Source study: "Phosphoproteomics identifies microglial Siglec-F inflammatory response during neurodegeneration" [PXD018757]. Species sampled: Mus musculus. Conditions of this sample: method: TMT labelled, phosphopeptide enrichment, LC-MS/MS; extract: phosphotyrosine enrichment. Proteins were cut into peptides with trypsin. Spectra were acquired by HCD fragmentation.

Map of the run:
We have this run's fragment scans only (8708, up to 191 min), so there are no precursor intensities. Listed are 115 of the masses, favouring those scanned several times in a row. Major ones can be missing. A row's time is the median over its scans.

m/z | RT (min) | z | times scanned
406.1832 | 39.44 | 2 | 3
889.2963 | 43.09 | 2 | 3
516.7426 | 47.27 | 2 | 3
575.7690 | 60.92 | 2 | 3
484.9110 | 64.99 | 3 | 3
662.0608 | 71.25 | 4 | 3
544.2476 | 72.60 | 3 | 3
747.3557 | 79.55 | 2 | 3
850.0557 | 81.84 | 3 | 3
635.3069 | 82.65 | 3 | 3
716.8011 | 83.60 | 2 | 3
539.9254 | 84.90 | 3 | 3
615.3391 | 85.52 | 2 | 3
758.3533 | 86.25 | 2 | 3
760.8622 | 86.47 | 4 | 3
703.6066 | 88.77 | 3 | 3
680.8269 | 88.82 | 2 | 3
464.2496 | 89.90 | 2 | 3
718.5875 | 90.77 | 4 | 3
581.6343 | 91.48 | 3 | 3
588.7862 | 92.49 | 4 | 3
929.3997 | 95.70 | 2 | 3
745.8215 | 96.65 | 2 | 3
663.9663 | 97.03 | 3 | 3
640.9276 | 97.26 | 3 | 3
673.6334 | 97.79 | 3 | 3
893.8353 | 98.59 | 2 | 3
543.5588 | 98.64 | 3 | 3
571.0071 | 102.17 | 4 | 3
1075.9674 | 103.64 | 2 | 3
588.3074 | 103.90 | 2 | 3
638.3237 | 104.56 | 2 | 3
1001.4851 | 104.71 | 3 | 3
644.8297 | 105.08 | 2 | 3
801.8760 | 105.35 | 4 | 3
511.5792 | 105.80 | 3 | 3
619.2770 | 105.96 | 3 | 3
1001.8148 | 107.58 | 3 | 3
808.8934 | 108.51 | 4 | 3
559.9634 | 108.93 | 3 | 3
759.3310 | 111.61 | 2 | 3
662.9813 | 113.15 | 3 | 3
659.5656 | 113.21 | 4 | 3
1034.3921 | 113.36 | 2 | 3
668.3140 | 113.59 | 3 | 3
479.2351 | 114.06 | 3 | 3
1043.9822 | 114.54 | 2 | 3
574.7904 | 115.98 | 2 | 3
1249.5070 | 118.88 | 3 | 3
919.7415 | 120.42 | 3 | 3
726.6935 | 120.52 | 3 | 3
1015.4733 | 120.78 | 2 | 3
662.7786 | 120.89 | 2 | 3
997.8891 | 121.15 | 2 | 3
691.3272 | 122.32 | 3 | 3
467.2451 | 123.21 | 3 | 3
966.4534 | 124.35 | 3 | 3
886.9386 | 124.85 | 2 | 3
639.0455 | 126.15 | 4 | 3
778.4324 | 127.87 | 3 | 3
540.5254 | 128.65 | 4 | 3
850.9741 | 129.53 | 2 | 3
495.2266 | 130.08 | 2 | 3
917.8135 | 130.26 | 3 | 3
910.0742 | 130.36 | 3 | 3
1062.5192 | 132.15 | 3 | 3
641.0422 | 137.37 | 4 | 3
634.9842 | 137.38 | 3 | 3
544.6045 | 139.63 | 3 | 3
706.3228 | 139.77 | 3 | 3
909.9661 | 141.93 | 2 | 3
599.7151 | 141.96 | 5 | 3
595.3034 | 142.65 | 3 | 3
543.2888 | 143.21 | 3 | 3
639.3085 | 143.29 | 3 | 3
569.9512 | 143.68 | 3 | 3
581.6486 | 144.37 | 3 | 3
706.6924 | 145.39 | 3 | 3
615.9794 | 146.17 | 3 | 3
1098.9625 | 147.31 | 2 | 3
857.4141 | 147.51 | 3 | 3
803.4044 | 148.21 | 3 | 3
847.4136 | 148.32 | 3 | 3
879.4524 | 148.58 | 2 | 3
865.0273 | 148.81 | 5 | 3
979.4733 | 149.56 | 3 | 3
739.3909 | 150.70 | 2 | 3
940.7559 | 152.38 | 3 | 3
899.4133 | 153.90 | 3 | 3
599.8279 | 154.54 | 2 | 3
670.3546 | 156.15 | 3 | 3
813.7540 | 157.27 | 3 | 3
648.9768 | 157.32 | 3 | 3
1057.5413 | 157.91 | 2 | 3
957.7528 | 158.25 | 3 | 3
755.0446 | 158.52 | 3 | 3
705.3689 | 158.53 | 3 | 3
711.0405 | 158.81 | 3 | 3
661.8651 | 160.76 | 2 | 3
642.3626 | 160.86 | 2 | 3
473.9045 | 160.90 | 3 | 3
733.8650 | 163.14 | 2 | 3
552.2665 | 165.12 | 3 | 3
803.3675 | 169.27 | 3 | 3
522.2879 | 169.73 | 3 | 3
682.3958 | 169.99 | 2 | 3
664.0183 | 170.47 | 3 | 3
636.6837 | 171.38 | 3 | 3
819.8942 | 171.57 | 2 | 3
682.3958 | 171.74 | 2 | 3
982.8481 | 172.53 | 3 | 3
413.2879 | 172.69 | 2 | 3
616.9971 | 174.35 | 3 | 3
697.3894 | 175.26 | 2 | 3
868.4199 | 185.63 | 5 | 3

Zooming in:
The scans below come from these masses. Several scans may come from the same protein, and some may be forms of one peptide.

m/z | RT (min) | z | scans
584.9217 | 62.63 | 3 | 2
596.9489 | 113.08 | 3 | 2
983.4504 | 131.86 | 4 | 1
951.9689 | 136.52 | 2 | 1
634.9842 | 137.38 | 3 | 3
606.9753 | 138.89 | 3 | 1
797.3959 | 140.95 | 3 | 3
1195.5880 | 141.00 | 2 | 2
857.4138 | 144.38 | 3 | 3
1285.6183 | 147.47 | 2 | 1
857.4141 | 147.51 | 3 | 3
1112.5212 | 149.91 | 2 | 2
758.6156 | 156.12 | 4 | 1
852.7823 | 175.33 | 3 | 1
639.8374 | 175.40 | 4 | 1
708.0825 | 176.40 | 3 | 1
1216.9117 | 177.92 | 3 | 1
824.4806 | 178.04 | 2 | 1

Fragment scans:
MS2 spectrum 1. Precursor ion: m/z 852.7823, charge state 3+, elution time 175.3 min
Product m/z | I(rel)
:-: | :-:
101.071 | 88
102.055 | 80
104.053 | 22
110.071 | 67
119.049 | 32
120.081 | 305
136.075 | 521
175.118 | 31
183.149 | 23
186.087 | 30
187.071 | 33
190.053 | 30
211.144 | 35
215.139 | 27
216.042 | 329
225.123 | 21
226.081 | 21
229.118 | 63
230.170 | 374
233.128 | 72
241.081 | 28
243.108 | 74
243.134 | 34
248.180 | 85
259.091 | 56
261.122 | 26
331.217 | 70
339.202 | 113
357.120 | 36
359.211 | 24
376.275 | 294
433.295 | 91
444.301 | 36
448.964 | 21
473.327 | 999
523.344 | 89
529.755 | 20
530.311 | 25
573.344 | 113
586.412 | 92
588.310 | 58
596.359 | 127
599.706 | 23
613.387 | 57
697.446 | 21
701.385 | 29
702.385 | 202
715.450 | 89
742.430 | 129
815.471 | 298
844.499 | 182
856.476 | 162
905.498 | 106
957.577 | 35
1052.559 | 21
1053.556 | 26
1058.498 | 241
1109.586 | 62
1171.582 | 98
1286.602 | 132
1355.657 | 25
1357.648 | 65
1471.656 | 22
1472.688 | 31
Ranked matches:
1. [+229.1629]-TLEELY[+79.9663]LDANQIEELPK[+229.1629] | 0.99
From: Erbin (Erbin, Q80TH2) (or a close relative)
Explained peaks: 101.071 [imm(Q)]; 102.055 [imm(E)]; 136.075 [imm(Y)]; 183.149 [int LP-CO]; 186.087 [int AN]; 187.071 [int DA]; 211.144 [int LP]; 215.139 [int LE-CO]; 216.042 [imm(Y(ph))]; 225.123 [int LE-H2O]; 229.118 [int LD]; 230.170 [whole tag]; 241.081 [int EE-H2O]; 243.108 [int NQ]; 243.134 [int LE]; 259.091 [int EE]; 331.217 [b1]; 357.120 [int LY[+79.9663]]; 376.275 [y1]; 444.301 [b2]; 473.327 [y2]; 573.344 [b3]; 586.412 [y3]; 697.446 [y4-H2O]; 702.385 [b4]; 715.450 [y4]; 815.471 [b5]; 844.499 [y5]; 957.577 [y6]; 1058.498 [b6]; 1171.582 [b7]; 1286.602 [b8]; 1357.648 [b9]
Probably mixed in: [+229.1629]-VGNIEYFGMGGYYGFPLQYYPYYGK[+229.1629], charge 4, m/z 851.92; its peaks: 433.295 [y2]; 596.359 [y3]; 613.387 [b4]; 742.430 [b5]; 856.476 [y5]; 1052.559 [b7]; 1109.586 [b8]

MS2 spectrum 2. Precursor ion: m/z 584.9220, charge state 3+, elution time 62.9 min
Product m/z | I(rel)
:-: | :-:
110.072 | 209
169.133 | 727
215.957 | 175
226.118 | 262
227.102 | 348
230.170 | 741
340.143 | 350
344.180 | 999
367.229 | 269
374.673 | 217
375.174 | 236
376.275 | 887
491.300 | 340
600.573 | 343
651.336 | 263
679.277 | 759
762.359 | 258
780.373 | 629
Ranked matches:
1. [+229.1629]-HY[+79.9663]S[+79.9663]PVEC[+57.0215]DK[+229.1629] | 0.99
From: Disks large homolog 2 (Dlg2, Q91XM9)
Explained peaks: 110.072 [imm(H)]; 230.170 [whole tag]; 340.143 [b3-H3PO4^2+]; 367.229 [b1]; 376.275 [y1]; 491.300 [y2]; 651.336 [y3]; 679.277 [b3-H3PO4]; 762.359 [y4-H2O]; 780.373 [y4]

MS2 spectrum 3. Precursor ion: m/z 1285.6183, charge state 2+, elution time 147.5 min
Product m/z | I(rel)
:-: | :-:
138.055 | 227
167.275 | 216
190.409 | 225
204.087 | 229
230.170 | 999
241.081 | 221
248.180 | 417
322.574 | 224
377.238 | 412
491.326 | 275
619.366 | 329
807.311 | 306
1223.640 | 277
Ranked matches:
1. [+229.1629]-FIEAGQY[+79.9663]NDNLYGTSVQSVR | 0.55
2. something unlisted | 0.45
From: Disks large homolog 2 (Dlg2, Q91XM9), if the peptide is right
Explained peaks: 230.170 [whole tag]; 377.238 [b1]; 619.366 [b3]; 1223.640 [y11]

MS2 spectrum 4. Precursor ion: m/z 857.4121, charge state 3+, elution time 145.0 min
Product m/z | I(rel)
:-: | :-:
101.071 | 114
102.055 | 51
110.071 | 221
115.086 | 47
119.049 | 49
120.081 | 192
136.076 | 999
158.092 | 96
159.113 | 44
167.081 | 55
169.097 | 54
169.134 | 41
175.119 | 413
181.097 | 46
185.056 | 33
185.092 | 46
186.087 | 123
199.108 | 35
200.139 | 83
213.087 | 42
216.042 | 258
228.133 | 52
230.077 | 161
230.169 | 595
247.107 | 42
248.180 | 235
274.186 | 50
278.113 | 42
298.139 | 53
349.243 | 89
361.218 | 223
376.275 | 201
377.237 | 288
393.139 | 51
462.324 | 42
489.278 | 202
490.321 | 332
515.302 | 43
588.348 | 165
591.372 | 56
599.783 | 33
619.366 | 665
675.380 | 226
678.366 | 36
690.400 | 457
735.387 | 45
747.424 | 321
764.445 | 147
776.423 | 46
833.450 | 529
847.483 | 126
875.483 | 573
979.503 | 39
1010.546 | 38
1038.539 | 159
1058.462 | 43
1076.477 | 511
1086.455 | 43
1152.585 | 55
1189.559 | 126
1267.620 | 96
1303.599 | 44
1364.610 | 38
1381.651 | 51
Ranked matches:
1. [+229.1629]-FIEAGQYNDNLY[+79.9663]GTSVQSVR | 0.99
From: Disks large homolog 2 (Dlg2, Q91XM9)
Explained peaks: 101.071 [imm(Q)]; 102.055 [imm(E)]; 120.081 [imm(F)]; 136.076 [imm(Y)]; 158.092 [y1-NH3]; 175.119 [y1]; 186.087 [int GQ]; 200.139 [int NL-CO]; 216.042 [imm(Y(ph))]; 228.133 [int NL]; 230.077 [int ND]; 230.169 [whole tag]; 274.186 [y2]; 278.113 [int YN]; 349.243 [a1]; 361.218 [y3]; 377.237 [b1]; 393.139 [int YND]; 462.324 [a2]; 489.278 [y4]; 490.321 [b2]; 588.348 [y5]; 591.372 [a3]; 619.366 [b3]; 675.380 [y6]; 690.400 [b4]; 747.424 [b5]; 776.423 [y7]; 833.450 [y8]; 847.483 [a6]; 875.483 [b6]; 1010.546 [a7]; 1038.539 [b7]; 1058.462 [y9-H2O]; 1076.477 [y9]; 1152.585 [b8]; 1189.559 [y10]; 1267.620 [b9]; 1303.599 [y11]; 1364.610 [b10-NH3]; 1381.651 [b10]

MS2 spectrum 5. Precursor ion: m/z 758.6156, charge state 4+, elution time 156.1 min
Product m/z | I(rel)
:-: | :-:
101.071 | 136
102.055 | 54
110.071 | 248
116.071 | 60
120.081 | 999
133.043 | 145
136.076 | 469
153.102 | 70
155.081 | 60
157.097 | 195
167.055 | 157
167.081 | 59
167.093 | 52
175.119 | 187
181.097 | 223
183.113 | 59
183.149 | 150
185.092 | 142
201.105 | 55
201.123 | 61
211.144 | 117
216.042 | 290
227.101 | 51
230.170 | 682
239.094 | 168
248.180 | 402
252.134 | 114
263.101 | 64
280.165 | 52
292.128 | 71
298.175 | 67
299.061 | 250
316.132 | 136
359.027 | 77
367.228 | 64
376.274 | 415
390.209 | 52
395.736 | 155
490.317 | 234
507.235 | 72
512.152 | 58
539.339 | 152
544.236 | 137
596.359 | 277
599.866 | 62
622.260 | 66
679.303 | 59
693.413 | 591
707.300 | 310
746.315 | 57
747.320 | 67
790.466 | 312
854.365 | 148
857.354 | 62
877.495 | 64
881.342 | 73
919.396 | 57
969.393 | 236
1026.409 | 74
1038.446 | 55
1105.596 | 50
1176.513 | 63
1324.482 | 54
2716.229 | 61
Ranked matches:
1. [+229.1629]-Y[+79.9663]AYFN[+0.9840]GC[+57.0215]SSPTAPLSPMSPPGYK[+229.1629] | 0.90
From: Gap junction alpha-1 protein (Gja1, P23242)
Explained peaks: 120.081 [imm(F)]; 133.043 [imm(C(cam))]; 136.076 [imm(Y)]; 155.081 [int PG]; 157.097 [int SP-CO]; 167.081 [int SP-H2O]; 183.113 [int LS-H2O]; 183.149 [int PL-CO]; 185.092 [int SP]; 201.123 [int LS]; 211.144 [int PL]; 216.042 [imm(Y(ph))]; 230.170 [whole tag]; 252.134 [int PPG]; 263.101 [int FN[+0.9840]]; 280.165 [int PLS-H2O]; 298.175 [int PLS]; 316.132 [int SPM]; 376.274 [y1]; 395.736 [y5^2+]; 539.339 [y2]; 544.236 [b2]; 596.359 [y3]; 679.303 [a3]; 693.413 [y4]; 707.300 [b3]; 790.466 [y5]; 854.365 [b4]; 877.495 [y6]; 969.393 [b5]; 1026.409 [b6]; 1105.596 [y8]

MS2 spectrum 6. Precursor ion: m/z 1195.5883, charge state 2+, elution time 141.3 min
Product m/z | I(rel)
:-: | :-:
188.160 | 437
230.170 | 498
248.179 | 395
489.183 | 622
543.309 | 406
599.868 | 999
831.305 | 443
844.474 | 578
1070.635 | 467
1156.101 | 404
Ranked matches:
1. [+229.1629]-GAGQTVTIIAQYQPEDY[+79.9663]AR | 0.60
2. something unlisted | 0.40
From: Disks large homolog 2 (Dlg2, Q91XM9), if the peptide is right
Explained peaks: 230.170 [whole tag]; 489.183 [y3]; 543.309 [b4]; 844.474 [b7]; 1070.635 [b9]

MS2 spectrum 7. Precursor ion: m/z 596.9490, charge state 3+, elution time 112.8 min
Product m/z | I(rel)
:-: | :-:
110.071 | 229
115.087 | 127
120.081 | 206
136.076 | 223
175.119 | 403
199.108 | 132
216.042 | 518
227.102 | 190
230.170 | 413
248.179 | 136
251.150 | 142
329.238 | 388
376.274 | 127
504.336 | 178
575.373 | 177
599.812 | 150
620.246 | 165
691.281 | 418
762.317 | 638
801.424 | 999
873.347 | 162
Ranked matches:
1. [+229.1629]-VLEDDPEAAY[+79.9663]TTR | 0.99
From: Ephrin type-A receptor 4 (Epha4, Q03137) (or a close relative)
Explained peaks: 136.076 [imm(Y)]; 175.119 [y1]; 199.108 [int PE-CO]; 216.042 [imm(Y(ph))]; 227.102 [int PE]; 230.170 [whole tag]; 329.238 [b1]; 620.246 [y4]; 691.281 [y5]; 762.317 [y6]; 801.424 [b5]; 873.347 [y7-H2O]

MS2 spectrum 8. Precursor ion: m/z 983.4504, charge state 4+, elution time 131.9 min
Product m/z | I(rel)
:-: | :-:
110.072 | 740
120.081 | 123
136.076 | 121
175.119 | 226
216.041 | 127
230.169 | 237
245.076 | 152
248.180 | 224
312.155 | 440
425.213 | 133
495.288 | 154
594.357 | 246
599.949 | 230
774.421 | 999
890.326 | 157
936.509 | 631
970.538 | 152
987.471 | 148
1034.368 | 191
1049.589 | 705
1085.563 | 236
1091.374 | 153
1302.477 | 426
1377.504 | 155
Ranked matches:
1. [+229.1629]-HQVVQDLPPANTFVGTGDTTSTGSEQY[+79.9663]SDYSYR via the M+1 peak | 0.15
2. [+229.1629]-HQVVQDLPPANTFVGTGDTTSTGSEQYSDY[+79.9663]SYR via the M+1 peak | 0.15
3. [+229.1629]-HQVVQDLPPANTFVGTGDTTSTGSEQYS[+79.9663]DYSYR via the M+1 peak | 0.05
4. something unlisted | 0.65
From: Protocadherin 1 (Pcdh1, F7BJK1), if the peptide is right
Explained peaks (best match): 110.072 [imm(H)]; 120.081 [imm(F)]; 136.076 [imm(Y)]; 175.119 [y1]; 216.041 [imm(Y(ph))]; 230.169 [whole tag]; 425.213 [y3]; 495.288 [b2]; 594.357 [b3]; 936.509 [b6]; 1049.589 [b7]; 1377.504 [y10]

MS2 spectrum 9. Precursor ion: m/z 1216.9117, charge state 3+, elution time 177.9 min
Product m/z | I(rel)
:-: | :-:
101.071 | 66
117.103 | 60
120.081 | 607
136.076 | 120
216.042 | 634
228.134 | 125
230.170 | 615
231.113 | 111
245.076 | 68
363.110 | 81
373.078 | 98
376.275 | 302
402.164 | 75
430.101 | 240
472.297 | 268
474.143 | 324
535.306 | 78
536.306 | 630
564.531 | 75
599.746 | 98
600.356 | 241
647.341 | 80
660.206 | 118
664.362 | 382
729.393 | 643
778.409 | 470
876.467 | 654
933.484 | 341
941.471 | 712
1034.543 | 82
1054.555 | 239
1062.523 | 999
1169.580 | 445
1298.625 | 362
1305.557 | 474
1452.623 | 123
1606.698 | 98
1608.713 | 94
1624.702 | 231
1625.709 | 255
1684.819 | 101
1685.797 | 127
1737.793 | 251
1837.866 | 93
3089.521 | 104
Ranked matches:
1. [+229.1629]-LEQEFGEY[+79.9663]FTAIVQGDTLEDIYNQC[+57.0215]K[+229.1629] | 0.99
From: Disks large homolog 2 (Dlg2, Q91XM9)
Explained peaks: 101.071 [imm(Q)]; 120.081 [imm(F)]; 136.076 [imm(Y)]; 216.042 [imm(Y(ph))]; 228.134 [int VQ]; 230.170 [whole tag]; 245.076 [int ED]; 373.078 [int EY[+79.9663]]; 376.275 [y1]; 402.164 [int QGDT]; 430.101 [int GEY[+79.9663]]; 472.297 [b2]; 536.306 [y2]; 600.356 [b3]; 647.341 [y3-NH3]; 664.362 [y3]; 729.393 [b4]; 778.409 [y4]; 876.467 [b5]; 933.484 [b6]; 941.471 [y5]; 1054.555 [y6]; 1062.523 [b7]; 1169.580 [y7]; 1298.625 [y8]; 1305.557 [b8]; 1452.623 [b9]; 1606.698 [b11-H2O]; 1624.702 [b11]; 1625.709 [b11 isotope]; 1684.819 [y12]; 1737.793 [b12]

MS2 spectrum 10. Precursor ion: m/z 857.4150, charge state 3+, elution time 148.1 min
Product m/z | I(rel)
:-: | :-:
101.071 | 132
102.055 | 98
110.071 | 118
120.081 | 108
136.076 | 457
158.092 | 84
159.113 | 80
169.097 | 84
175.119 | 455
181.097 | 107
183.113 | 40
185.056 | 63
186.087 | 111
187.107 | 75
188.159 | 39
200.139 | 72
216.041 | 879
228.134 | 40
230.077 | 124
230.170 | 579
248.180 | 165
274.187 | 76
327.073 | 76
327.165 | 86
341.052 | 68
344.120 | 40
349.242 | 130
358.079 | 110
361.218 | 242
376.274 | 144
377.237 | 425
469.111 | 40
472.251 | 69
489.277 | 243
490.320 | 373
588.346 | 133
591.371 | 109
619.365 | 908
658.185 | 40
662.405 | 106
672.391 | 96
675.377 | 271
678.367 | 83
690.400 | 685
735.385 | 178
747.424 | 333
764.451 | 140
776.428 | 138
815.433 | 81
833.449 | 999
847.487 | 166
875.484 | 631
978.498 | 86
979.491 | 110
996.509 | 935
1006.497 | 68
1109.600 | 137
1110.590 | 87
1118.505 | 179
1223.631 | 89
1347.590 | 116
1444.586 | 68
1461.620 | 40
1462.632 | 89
The same precursor as scan 4, but 3 min later. A modification may sit on another residue here, which would move the fragments between the two sites. The peaks in common include that scan's y1, y2, y3, y4, y5, y6, y7 and y8.
Ranked matches:
1. [+229.1629]-FIEAGQY[+79.9663]NDNLYGTSVQSVR | 0.99
From: Disks large homolog 2 (Dlg2, Q91XM9)
Explained peaks: 101.071 [imm(Q)]; 102.055 [imm(E)]; 120.081 [imm(F)]; 136.076 [imm(Y)]; 158.092 [y1-NH3]; 159.113 [int SV-CO]; 169.097 [int SV-H2O]; 175.119 [y1]; 186.087 [int GQ]; 187.107 [int SV]; 200.139 [int NL-CO]; 216.041 [imm(Y(ph))]; 228.134 [int NL]; 230.077 [int ND]; 230.170 [whole tag]; 274.187 [y2]; 344.120 [int NDN]; 349.242 [a1]; 358.079 [int Y[+79.9663]N]; 361.218 [y3]; 377.237 [b1]; 472.251 [y4-NH3]; 489.277 [y4]; 490.320 [b2]; 588.346 [y5]; 591.371 [a3]; 619.365 [b3]; 662.405 [a4]; 672.391 [b4-H2O]; 675.377 [y6]; 690.400 [b4]; 747.424 [b5]; 776.428 [y7]; 815.433 [y8-H2O]; 833.449 [y8]; 847.487 [a6]; 875.484 [b6]; 978.498 [y9-H2O]; 979.491 [y9-NH3]; 996.509 [y9]; 1109.600 [y10]; 1118.505 [b7]; 1223.631 [y11]; 1347.590 [b9]; 1444.586 [b10-NH3]; 1461.620 [b10]

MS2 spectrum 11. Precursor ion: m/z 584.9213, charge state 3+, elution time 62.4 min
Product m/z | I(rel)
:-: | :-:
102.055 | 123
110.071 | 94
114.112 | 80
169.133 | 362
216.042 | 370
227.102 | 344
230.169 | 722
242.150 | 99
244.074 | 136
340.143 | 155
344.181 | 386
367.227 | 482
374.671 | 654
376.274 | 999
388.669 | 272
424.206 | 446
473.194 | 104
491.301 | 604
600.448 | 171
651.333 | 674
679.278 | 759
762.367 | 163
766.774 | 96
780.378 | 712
The same precursor as scan 2. Recurring here: that scan's b1, y1, y2, y3 and y4.
Ranked matches:
1. [+229.1629]-HY[+79.9663]S[+79.9663]PVEC[+57.0215]DK[+229.1629] | 0.99
From: Disks large homolog 2 (Dlg2, Q91XM9)
Explained peaks: 102.055 [imm(E)]; 110.071 [imm(H)]; 216.042 [imm(Y(ph))]; 230.169 [whole tag]; 340.143 [b3-H3PO4^2+]; 367.227 [b1]; 376.274 [y1]; 388.669 [b4-H3PO4^2+]; 491.301 [y2]; 651.333 [y3]; 679.278 [b3-H3PO4]; 762.367 [y4-H2O]; 780.378 [y4]

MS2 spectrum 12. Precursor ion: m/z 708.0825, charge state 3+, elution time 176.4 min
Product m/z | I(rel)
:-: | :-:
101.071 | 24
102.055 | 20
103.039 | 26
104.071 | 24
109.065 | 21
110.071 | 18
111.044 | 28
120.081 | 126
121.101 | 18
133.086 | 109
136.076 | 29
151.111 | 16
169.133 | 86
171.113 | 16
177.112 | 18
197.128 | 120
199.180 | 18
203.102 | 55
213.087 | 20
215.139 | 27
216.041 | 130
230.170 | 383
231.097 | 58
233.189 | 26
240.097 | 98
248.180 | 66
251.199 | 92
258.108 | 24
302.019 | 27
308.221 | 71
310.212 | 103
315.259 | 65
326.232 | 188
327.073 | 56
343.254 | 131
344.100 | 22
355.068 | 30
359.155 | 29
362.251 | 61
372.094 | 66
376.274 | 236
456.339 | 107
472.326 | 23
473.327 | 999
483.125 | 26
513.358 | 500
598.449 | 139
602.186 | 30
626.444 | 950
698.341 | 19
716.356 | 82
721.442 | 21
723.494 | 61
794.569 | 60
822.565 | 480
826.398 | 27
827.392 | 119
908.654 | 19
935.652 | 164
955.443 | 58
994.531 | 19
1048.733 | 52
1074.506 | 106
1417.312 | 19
Ranked matches:
1. [+229.1629]-ILGIPVIITEQY[+79.9663]PK[+229.1629] | 0.99
From: Isochorismatase domain-containing protein 1 (Isoc1, Q91V64)
Explained peaks: 101.071 [imm(Q)]; 102.055 [imm(E)]; 136.076 [imm(Y)]; 169.133 [int PV-CO]; 171.113 [int LG]; 197.128 [int PV]; 203.102 [int TE-CO]; 213.087 [int TE-H2O]; 215.139 [int IT]; 216.041 [imm(Y(ph))]; 230.170 [whole tag]; 231.097 [int TE]; 240.097 [int EQ-H2O]; 258.108 [int EQ]; 310.212 [int IPV]; 315.259 [a1]; 343.254 [b1]; 344.100 [int QY[+79.9663]-CO]; 359.155 [int TEQ]; 372.094 [int QY[+79.9663]]; 376.274 [y1]; 456.339 [b2]; 473.327 [y2]; 513.358 [b3]; 598.449 [a4]; 602.186 [int TEQY[+79.9663]]; 626.444 [b4]; 716.356 [y3]; 723.494 [b5]; 794.569 [a6]; 822.565 [b6]; 827.392 [y4-NH3]; 935.652 [b7]; 955.443 [y5-H2O]; 1048.733 [b8]; 1074.506 [y6]

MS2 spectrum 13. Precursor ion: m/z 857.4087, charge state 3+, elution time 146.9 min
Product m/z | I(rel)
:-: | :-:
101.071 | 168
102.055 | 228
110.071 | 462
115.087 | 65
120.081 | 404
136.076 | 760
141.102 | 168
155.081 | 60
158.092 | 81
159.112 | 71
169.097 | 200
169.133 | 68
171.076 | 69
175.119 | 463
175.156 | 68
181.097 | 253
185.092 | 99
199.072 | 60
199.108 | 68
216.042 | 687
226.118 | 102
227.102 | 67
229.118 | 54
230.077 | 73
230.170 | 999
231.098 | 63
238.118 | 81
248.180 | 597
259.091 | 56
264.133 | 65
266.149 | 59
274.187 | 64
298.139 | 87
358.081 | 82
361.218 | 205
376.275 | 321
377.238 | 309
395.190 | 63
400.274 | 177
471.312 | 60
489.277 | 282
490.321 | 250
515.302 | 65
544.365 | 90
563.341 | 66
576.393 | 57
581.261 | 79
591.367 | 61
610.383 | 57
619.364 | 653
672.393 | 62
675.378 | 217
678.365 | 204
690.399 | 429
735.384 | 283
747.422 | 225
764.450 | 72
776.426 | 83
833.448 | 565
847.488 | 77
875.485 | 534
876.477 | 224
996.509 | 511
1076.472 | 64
The same precursor as scan 4, but 2 min later. A modification may sit on another residue here, which would move the fragments between the two sites. The peaks in common include scan 4's b6, y1, y2, y3, y4, y6, y7 and y8.
Ranked matches:
1. [+229.1629]-FIEAGQY[+79.9663]NDNLYGTSVQSVR | 0.95
From: Disks large homolog 2 (Dlg2, Q91XM9)
Explained peaks: 101.071 [imm(Q)]; 102.055 [imm(E)]; 120.081 [imm(F)]; 136.076 [imm(Y)]; 158.092 [y1-NH3]; 175.119 [y1]; 216.042 [imm(Y(ph))]; 230.077 [int ND]; 230.170 [whole tag]; 274.187 [y2]; 358.081 [int Y[+79.9663]N]; 361.218 [y3]; 377.238 [b1]; 489.277 [y4]; 490.321 [b2]; 591.367 [a3]; 619.364 [b3]; 672.393 [b4-H2O]; 675.378 [y6]; 690.399 [b4]; 747.422 [b5]; 776.426 [y7]; 833.448 [y8]; 847.488 [a6]; 875.485 [b6]; 996.509 [y9]

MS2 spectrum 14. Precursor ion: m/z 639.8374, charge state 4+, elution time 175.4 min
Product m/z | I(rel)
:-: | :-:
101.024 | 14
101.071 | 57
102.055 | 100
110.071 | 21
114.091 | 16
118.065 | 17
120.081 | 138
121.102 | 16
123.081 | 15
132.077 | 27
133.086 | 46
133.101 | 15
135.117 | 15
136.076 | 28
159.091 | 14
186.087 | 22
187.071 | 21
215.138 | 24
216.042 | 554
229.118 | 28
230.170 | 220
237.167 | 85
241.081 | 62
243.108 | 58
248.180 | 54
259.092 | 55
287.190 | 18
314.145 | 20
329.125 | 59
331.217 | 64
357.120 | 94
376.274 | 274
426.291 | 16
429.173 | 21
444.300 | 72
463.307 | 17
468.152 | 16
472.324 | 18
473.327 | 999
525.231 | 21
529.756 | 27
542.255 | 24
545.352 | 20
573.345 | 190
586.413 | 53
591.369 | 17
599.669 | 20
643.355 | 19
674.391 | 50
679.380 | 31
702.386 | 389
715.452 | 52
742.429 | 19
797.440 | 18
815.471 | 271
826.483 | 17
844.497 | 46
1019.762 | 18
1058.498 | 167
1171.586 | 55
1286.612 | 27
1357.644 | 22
Same neutral mass as scan 1, in a different charge state and at about the same time. The peaks in common include scan 1's b7, b8, b9, y1, y2, y3, y4 and y5.
Ranked matches:
1. [+229.1629]-TLEELY[+79.9663]LDANQIEELPK[+229.1629] | 0.99
From: Erbin (Erbin, Q80TH2) (or a close relative)
Explained peaks: 101.071 [imm(Q)]; 102.055 [imm(E)]; 136.076 [imm(Y)]; 186.087 [int AN]; 187.071 [int DA]; 216.042 [imm(Y(ph))]; 229.118 [int LD]; 230.170 [whole tag]; 237.167 [y2^2+]; 241.081 [int EE-H2O]; 243.108 [int NQ]; 259.092 [int EE]; 314.145 [int ANQ]; 329.125 [int LY[+79.9663]-CO]; 331.217 [b1]; 357.120 [int LY[+79.9663]]; 376.274 [y1]; 426.291 [b2-H2O]; 429.173 [int DANQ]; 444.300 [b2]; 473.327 [y2]; 545.352 [a3]; 573.345 [b3]; 586.413 [y3]; 674.391 [a4]; 702.386 [b4]; 715.452 [y4]; 815.471 [b5]; 826.483 [y5-H2O]; 844.497 [y5]; 1058.498 [b6]; 1171.586 [b7]; 1286.612 [b8]; 1357.644 [b9]

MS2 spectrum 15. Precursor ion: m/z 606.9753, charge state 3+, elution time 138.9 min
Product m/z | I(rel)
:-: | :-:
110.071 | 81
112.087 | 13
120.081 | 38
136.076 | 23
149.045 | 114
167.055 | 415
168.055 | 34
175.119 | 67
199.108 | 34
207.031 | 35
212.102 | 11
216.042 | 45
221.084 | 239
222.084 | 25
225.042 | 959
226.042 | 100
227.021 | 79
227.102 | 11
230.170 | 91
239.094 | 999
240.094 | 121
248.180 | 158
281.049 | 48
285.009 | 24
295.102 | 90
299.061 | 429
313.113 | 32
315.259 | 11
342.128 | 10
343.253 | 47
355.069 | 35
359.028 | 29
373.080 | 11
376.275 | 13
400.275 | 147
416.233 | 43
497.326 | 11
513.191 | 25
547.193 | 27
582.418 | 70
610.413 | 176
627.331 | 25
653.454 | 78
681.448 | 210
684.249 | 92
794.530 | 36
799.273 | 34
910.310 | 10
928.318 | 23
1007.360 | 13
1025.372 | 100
Ranked matches:
1. [+229.1629]-LGPLALPEDHY[+79.9663]ER | 0.99
From: Protocadherin 1 (Pcdh1, F7BJK1)
Explained peaks: 110.071 [imm(H)]; 112.087 [imm(R-NH3)]; 136.076 [imm(Y)]; 175.119 [y1]; 216.042 [imm(Y(ph))]; 230.170 [whole tag]; 315.259 [a1]; 342.128 [int PED]; 343.253 [b1]; 400.275 [b2]; 497.326 [b3]; 513.191 [y7^2+]; 547.193 [y3]; 582.418 [a4]; 610.413 [b4]; 653.454 [a5]; 681.448 [b5]; 684.249 [y4]; 794.530 [b6]; 799.273 [y5]; 910.310 [y6-H2O]; 928.318 [y6]; 1007.360 [y7-H2O]; 1025.372 [y7]

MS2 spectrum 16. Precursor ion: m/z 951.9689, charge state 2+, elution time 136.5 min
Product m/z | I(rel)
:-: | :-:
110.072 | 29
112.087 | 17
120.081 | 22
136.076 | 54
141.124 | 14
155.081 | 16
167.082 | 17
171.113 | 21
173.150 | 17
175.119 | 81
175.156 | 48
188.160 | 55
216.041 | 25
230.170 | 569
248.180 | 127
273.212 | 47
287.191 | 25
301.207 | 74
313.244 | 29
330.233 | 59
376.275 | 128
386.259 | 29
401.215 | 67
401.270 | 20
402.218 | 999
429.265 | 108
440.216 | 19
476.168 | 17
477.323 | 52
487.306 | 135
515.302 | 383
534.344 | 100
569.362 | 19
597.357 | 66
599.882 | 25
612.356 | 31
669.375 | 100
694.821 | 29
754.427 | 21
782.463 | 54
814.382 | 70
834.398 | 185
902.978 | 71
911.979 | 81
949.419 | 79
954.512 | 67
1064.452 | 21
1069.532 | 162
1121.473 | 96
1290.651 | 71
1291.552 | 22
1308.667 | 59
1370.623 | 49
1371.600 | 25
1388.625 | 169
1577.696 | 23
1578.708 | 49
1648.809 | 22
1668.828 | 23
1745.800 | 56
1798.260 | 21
Ranked matches:
1. [+229.1629]-GDIPGLGDDGY[+79.9663]GTK[+229.1629] | 0.99
From: Disks large homolog 2 (Dlg2, Q91XM9)
Explained peaks: 136.076 [imm(Y)]; 155.081 [int PG]; 171.113 [int GL]; 216.041 [imm(Y(ph))]; 230.170 [whole tag]; 287.191 [b1]; 376.275 [y1]; 402.218 [b2]; 440.216 [int PGLGD]; 477.323 [y2]; 487.306 [a3]; 515.302 [b3]; 534.344 [y3]; 612.356 [b4]; 669.375 [b5]; 694.821 [y11^2+]; 782.463 [b6]; 834.398 [y5]; 902.978 [precursor-H3PO4^2+]; 949.419 [y6]; 954.512 [b8]; 1064.452 [y7]; 1069.532 [b9]; 1121.473 [y8]; 1370.623 [y11-H2O]; 1371.600 [y11-NH3]; 1388.625 [y11]

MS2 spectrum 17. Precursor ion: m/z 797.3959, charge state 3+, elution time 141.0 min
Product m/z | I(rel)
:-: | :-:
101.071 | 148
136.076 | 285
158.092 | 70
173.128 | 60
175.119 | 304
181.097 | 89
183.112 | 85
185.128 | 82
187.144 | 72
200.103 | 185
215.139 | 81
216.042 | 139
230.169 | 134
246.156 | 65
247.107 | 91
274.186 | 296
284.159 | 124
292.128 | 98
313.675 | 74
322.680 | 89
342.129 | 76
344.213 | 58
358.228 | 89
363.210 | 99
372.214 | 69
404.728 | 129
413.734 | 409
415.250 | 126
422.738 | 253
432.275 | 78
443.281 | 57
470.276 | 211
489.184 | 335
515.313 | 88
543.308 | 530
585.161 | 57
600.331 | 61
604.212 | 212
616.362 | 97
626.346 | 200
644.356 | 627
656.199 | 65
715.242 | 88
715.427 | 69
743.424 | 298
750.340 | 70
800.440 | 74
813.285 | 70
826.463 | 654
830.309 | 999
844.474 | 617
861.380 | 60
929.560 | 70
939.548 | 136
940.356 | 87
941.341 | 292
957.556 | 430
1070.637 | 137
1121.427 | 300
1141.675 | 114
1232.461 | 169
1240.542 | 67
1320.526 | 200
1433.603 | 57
Ranked matches:
1. [+229.1629]-GAGQTVTIIAQYQPEDY[+79.9663]AR | 0.99
From: Disks large homolog 2 (Dlg2, Q91XM9)
Explained peaks: 101.071 [imm(Q)]; 136.076 [imm(Y)]; 158.092 [y1-NH3]; 175.119 [y1]; 185.128 [int IA]; 187.144 [int TI-CO]; 200.103 [int AQ]; 215.139 [int TI]; 216.042 [imm(Y(ph))]; 230.169 [whole tag]; 246.156 [y2]; 292.128 [int QY]; 342.129 [int PED]; 358.228 [b2]; 415.250 [b3]; 489.184 [y3]; 515.313 [a4]; 543.308 [b4]; 585.161 [int PEDY[+79.9663]]; 604.212 [y4]; 616.362 [a5]; 626.346 [b5-H2O]; 644.356 [b5]; 656.199 [int PEDY[+79.9663]A]; 715.242 [y5-H2O]; 715.427 [a6]; 743.424 [b6]; 813.285 [y6-NH3]; 826.463 [b7-H2O]; 830.309 [y6]; 844.474 [b7]; 929.560 [a8]; 939.548 [b8-H2O]; 940.356 [y7-H2O]; 941.341 [y7-NH3]; 957.556 [b8]; 1070.637 [b9]; 1121.427 [y8]; 1141.675 [b10]; 1232.461 [y9-NH3]; 1320.526 [y10]; 1433.603 [y11]

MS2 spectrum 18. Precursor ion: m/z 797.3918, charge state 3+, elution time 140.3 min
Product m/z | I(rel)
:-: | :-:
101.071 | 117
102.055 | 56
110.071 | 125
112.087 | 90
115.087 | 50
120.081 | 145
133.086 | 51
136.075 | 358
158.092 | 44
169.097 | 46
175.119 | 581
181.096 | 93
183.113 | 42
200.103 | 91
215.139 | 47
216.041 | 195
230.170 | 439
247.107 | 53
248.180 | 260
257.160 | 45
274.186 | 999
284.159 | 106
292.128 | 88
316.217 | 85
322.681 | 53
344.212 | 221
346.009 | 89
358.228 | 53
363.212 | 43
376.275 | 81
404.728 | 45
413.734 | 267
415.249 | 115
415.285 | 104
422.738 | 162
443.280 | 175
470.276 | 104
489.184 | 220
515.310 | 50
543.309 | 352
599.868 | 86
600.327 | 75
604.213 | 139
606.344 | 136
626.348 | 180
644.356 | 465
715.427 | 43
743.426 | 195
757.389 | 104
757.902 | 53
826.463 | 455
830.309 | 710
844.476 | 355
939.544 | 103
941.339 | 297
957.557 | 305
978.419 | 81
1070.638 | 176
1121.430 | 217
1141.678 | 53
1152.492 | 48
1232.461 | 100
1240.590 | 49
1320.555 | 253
Same precursor as scan 17. The peaks in common include that scan's b8, b9, b10, y1, y3, y4, y6 and y8.
Ranked matches:
1. [+229.1629]-GAGQTVTIIAQYQPEDY[+79.9663]AR | 0.99
From: Disks large homolog 2 (Dlg2, Q91XM9)
Explained peaks: 101.071 [imm(Q)]; 102.055 [imm(E)]; 112.087 [imm(R-NH3)]; 136.075 [imm(Y)]; 158.092 [y1-NH3]; 175.119 [y1]; 200.103 [int AQ]; 215.139 [int TI]; 216.041 [imm(Y(ph))]; 230.170 [whole tag]; 292.128 [int QY]; 358.228 [b2]; 415.249 [b3]; 489.184 [y3]; 515.310 [a4]; 543.309 [b4]; 604.213 [y4]; 626.348 [b5-H2O]; 644.356 [b5]; 715.427 [a6]; 743.426 [b6]; 826.463 [b7-H2O]; 830.309 [y6]; 844.476 [b7]; 939.544 [b8-H2O]; 941.339 [y7-NH3]; 957.557 [b8]; 1070.638 [b9]; 1121.430 [y8]; 1141.678 [b10]; 1232.461 [y9-NH3]

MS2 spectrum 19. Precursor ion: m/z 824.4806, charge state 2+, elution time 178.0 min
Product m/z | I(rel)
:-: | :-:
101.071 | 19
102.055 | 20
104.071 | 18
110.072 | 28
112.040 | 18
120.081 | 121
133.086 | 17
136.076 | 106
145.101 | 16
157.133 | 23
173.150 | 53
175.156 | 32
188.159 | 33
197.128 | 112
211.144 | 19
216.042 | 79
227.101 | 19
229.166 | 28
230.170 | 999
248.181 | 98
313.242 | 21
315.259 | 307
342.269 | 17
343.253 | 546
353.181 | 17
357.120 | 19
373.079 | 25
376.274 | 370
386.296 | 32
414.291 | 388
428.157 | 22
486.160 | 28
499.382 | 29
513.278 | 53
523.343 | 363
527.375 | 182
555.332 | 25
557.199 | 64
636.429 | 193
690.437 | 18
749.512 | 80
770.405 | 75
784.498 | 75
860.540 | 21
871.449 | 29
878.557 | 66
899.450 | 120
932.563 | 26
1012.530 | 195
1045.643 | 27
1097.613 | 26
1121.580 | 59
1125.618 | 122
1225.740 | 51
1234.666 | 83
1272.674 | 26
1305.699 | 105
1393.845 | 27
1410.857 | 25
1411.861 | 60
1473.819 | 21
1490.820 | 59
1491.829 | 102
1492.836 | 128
Ranked matches:
1. [+229.1629]-IAIY[+79.9663]ELLFK[+229.1629] | 0.99
From: Small ribosomal subunit protein eS10 (Rps10, P63325)
Explained peaks: 102.055 [imm(E)]; 120.081 [imm(F)]; 136.076 [imm(Y)]; 216.042 [imm(Y(ph))]; 230.170 [whole tag]; 315.259 [a1]; 343.253 [b1]; 357.120 [int IY[+79.9663]]; 373.079 [int Y[+79.9663]E]; 376.274 [y1]; 386.296 [a2]; 414.291 [b2]; 428.157 [int AIY[+79.9663]]; 486.160 [int IY[+79.9663]E]; 499.382 [a3]; 523.343 [y2]; 527.375 [b3]; 557.199 [int AIY[+79.9663]E]; 636.429 [y3]; 749.512 [y4]; 770.405 [b4]; 860.540 [y5-H2O]; 871.449 [a5]; 878.557 [y5]; 899.450 [b5]; 1012.530 [b6]; 1097.613 [a7]; 1121.580 [y6]; 1125.618 [b7]; 1234.666 [y7]; 1272.674 [b8]; 1305.699 [y8]

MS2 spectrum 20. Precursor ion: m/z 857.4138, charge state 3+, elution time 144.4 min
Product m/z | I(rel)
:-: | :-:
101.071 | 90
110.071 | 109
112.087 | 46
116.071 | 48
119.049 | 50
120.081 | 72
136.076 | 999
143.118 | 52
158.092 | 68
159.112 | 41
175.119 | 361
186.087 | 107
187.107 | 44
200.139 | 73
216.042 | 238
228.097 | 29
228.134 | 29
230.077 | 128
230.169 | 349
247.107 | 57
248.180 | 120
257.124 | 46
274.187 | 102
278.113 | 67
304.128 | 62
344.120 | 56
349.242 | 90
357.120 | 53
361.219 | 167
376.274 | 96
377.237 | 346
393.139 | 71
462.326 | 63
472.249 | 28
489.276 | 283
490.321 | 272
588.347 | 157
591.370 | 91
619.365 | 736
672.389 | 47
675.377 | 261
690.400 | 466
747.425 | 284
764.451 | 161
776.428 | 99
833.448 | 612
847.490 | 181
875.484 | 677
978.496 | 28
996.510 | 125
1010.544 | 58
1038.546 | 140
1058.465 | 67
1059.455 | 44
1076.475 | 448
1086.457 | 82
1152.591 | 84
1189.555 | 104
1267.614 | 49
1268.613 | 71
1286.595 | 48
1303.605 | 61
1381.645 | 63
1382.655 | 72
Same precursor as scan 10, but 4 min earlier. A modification may sit on another residue here, which would move the fragments between the two sites. Shared peaks include scan 10's y1, y2, y3, y4, y5, y6, y7 and y8.
Ranked matches:
1. [+229.1629]-FIEAGQYNDNLY[+79.9663]GTSVQSVR | 0.99
From: Disks large homolog 2 (Dlg2, Q91XM9)
Explained peaks: 101.071 [imm(Q)]; 112.087 [imm(R-NH3)]; 120.081 [imm(F)]; 136.076 [imm(Y)]; 158.092 [y1-NH3]; 159.112 [int SV-CO]; 175.119 [y1]; 186.087 [int GQ]; 187.107 [int SV]; 200.139 [int NL-CO]; 216.042 [imm(Y(ph))]; 228.134 [int NL]; 230.077 [int ND]; 230.169 [whole tag]; 257.124 [int AGQ]; 274.187 [y2]; 278.113 [int YN]; 344.120 [int NDN]; 349.242 [a1]; 357.120 [int LY[+79.9663]]; 361.219 [y3]; 377.237 [b1]; 393.139 [int YND]; 462.326 [a2]; 472.249 [y4-NH3]; 489.276 [y4]; 490.321 [b2]; 588.347 [y5]; 591.370 [a3]; 619.365 [b3]; 672.389 [b4-H2O]; 675.377 [y6]; 690.400 [b4]; 747.425 [b5]; 776.428 [y7]; 833.448 [y8]; 847.490 [a6]; 875.484 [b6]; 1010.544 [a7]; 1038.546 [b7]; 1058.465 [y9-H2O]; 1059.455 [y9-NH3]; 1076.475 [y9]; 1152.591 [b8]; 1189.555 [y10]; 1267.614 [b9]; 1268.613 [b9 isotope]; 1303.605 [y11]; 1381.645 [b10]; 1382.655 [b10 isotope]

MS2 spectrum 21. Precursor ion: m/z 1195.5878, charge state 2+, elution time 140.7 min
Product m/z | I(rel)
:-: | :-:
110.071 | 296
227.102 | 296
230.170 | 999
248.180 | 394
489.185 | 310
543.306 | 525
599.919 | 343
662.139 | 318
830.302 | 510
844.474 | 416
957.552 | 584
The same neutral mass as scan 17, in a different charge state and at about the same time. Recurring here: that scan's b4, b7, b8, y3 and y6.
Ranked matches:
1. [+229.1629]-GAGQTVTIIAQYQPEDY[+79.9663]AR | 0.90
From: Disks large homolog 2 (Dlg2, Q91XM9)
Explained peaks: 227.102 [int PE]; 230.170 [whole tag]; 489.185 [y3]; 543.306 [b4]; 830.302 [y6]; 844.474 [b7]; 957.552 [b8]

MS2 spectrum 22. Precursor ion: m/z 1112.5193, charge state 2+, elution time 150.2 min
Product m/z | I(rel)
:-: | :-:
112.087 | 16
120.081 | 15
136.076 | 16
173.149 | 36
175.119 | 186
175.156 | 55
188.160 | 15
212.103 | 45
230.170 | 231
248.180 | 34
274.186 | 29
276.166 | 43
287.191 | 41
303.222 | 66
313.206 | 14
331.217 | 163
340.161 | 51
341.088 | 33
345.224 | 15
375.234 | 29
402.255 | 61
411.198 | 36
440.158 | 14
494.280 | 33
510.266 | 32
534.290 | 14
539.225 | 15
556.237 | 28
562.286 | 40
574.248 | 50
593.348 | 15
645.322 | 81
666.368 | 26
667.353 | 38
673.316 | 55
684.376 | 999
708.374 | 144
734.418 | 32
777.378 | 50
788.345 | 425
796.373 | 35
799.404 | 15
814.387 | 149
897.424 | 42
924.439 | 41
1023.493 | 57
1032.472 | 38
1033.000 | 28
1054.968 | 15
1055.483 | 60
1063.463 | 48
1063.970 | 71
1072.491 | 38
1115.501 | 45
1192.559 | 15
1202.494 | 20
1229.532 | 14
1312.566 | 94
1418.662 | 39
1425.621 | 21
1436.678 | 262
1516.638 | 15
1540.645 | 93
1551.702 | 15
Ranked matches:
1. [+229.1629]-TY[+79.9663]VDPFTYEDPNQAVR | 0.99
From: Ephrin type-A receptor 4 (Epha4, Q03137)
Explained peaks: 112.087 [imm(R-NH3)]; 120.081 [imm(F)]; 136.076 [imm(Y)]; 175.119 [y1]; 212.103 [int PN]; 230.170 [whole tag]; 274.186 [y2]; 303.222 [a1]; 331.217 [b1]; 340.161 [int PNQ]; 345.224 [y3]; 411.198 [int PNQA]; 510.266 [int PNQAV]; 556.237 [b2-H2O]; 574.248 [b2]; 645.322 [a3]; 667.353 [y6-NH3]; 673.316 [b3]; 684.376 [y6]; 788.345 [b4]; 799.404 [y7]; 1032.472 [b6]; 1115.501 [b7-H2O]; 1192.559 [y10]; 1418.662 [y12-H2O]; 1425.621 [b9]; 1436.678 [y12]; 1540.645 [b10]; 1551.702 [y13]

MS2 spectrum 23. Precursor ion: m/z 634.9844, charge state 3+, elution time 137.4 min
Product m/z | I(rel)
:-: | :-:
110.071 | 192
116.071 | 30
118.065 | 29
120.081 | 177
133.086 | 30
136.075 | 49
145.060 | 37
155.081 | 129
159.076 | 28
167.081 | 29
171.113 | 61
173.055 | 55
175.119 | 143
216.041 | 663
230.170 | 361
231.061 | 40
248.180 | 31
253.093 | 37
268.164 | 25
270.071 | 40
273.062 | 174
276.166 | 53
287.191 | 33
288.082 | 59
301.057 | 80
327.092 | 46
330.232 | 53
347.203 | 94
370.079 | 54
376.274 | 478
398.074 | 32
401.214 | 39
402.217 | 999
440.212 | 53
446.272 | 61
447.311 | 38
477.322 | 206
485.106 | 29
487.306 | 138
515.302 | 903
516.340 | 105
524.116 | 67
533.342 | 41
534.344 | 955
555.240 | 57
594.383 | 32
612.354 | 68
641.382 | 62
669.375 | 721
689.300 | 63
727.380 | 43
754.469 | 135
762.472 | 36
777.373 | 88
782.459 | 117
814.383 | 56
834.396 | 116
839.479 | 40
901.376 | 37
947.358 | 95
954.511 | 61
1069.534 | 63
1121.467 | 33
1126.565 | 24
The same neutral mass as scan 16, at another charge. Shared peaks include that scan's b6, b8, b9, y1, y2, y3, y5 and y8.
Ranked matches:
1. [+229.1629]-GDIPGLGDDGY[+79.9663]GTK[+229.1629] | 0.99
From: Disks large homolog 2 (Dlg2, Q91XM9)
Explained peaks: 136.075 [imm(Y)]; 145.060 [int GD-CO]; 155.081 [int PG]; 159.076 [int GT]; 171.113 [int GL]; 173.055 [int GD]; 216.041 [imm(Y(ph))]; 230.170 [whole tag]; 231.061 [int DD]; 268.164 [int IPG]; 273.062 [int GY[+79.9663]-CO]; 287.191 [b1]; 288.082 [int GDD]; 301.057 [int GY[+79.9663]]; 376.274 [y1]; 402.217 [b2]; 440.212 [int PGLGD]; 477.322 [y2]; 487.306 [a3]; 515.302 [b3]; 534.344 [y3]; 555.240 [int PGLGDD]; 612.354 [b4]; 641.382 [a5]; 669.375 [b5]; 754.469 [a6]; 777.373 [y4]; 782.459 [b6]; 834.396 [y5]; 839.479 [b7]; 954.511 [b8]; 1069.534 [b9]; 1121.467 [y8]; 1126.565 [b10]

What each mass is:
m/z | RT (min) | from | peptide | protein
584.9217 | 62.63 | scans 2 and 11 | [+229.1629]-HY[+79.9663]S[+79.9663]PVEC[+57.0215]DK[+229.1629] | Dlg2
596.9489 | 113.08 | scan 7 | [+229.1629]-VLEDDPEAAY[+79.9663]TTR | Epha4 (or a close relative)
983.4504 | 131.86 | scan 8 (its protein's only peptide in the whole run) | [+229.1629]-HQVVQDLPPANTFVGTGDTTSTGSEQY[+79.9663]SDYSYR via the M+1 peak (only a guess) | Pcdh1, if the peptide is right (rests on one peptide)
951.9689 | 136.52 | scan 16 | [+229.1629]-GDIPGLGDDGY[+79.9663]GTK[+229.1629] | Dlg2
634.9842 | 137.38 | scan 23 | [+229.1629]-GDIPGLGDDGY[+79.9663]GTK[+229.1629] | Dlg2
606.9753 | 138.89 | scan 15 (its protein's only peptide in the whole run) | [+229.1629]-LGPLALPEDHY[+79.9663]ER | Pcdh1 (rests on one peptide)
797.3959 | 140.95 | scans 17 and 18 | [+229.1629]-GAGQTVTIIAQYQPEDY[+79.9663]AR | Dlg2
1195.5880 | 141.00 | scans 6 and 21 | [+229.1629]-GAGQTVTIIAQYQPEDY[+79.9663]AR | Dlg2
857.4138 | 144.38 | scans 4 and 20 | [+229.1629]-FIEAGQYNDNLY[+79.9663]GTSVQSVR | Dlg2
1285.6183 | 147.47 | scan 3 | [+229.1629]-FIEAGQY[+79.9663]NDNLYGTSVQSVR (uncertain) | Dlg2, if the peptide is right
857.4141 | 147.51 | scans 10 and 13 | [+229.1629]-FIEAGQY[+79.9663]NDNLYGTSVQSVR | Dlg2
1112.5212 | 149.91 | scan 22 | [+229.1629]-TY[+79.9663]VDPFTYEDPNQAVR | Epha4
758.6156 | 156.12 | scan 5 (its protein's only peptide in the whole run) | [+229.1629]-Y[+79.9663]AYFN[+0.9840]GC[+57.0215]SSPTAPLSPMSPPGYK[+229.1629] | Gja1 (rests on one peptide)
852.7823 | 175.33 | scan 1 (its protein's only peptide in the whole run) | [+229.1629]-TLEELY[+79.9663]LDANQIEELPK[+229.1629] | Erbin (or a close relative) (rests on one peptide)
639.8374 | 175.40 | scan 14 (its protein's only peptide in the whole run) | [+229.1629]-TLEELY[+79.9663]LDANQIEELPK[+229.1629] | Erbin (or a close relative) (rests on one peptide)
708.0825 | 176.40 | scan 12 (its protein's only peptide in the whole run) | [+229.1629]-ILGIPVIITEQY[+79.9663]PK[+229.1629] | Isoc1 (rests on one peptide)
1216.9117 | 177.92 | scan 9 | [+229.1629]-LEQEFGEY[+79.9663]FTAIVQGDTLEDIYNQC[+57.0215]K[+229.1629] | Dlg2
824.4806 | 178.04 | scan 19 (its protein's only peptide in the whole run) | [+229.1629]-IAIY[+79.9663]ELLFK[+229.1629] | Rps10 (rests on one peptide)

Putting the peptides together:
- Scans 2, 4, 9, 10, 11, 13, 16, 17, 18, 20, 21 and 23: 5 peptides of Disks large homolog 2 (Dlg2, Q91XM9). These scans cover residues 363-371, 489-507, 626-639, 726-745 and 808-833 of its 852 residues. Scans 3 and 6 may belong here too.
- Scans 7 and 22: 2 peptides of Ephrin type-A receptor 4 (Epha4, Q03137). These scans cover residues 595-610 and 770-782 of its 986 residues. 1 of the peptides could also come from a close relative.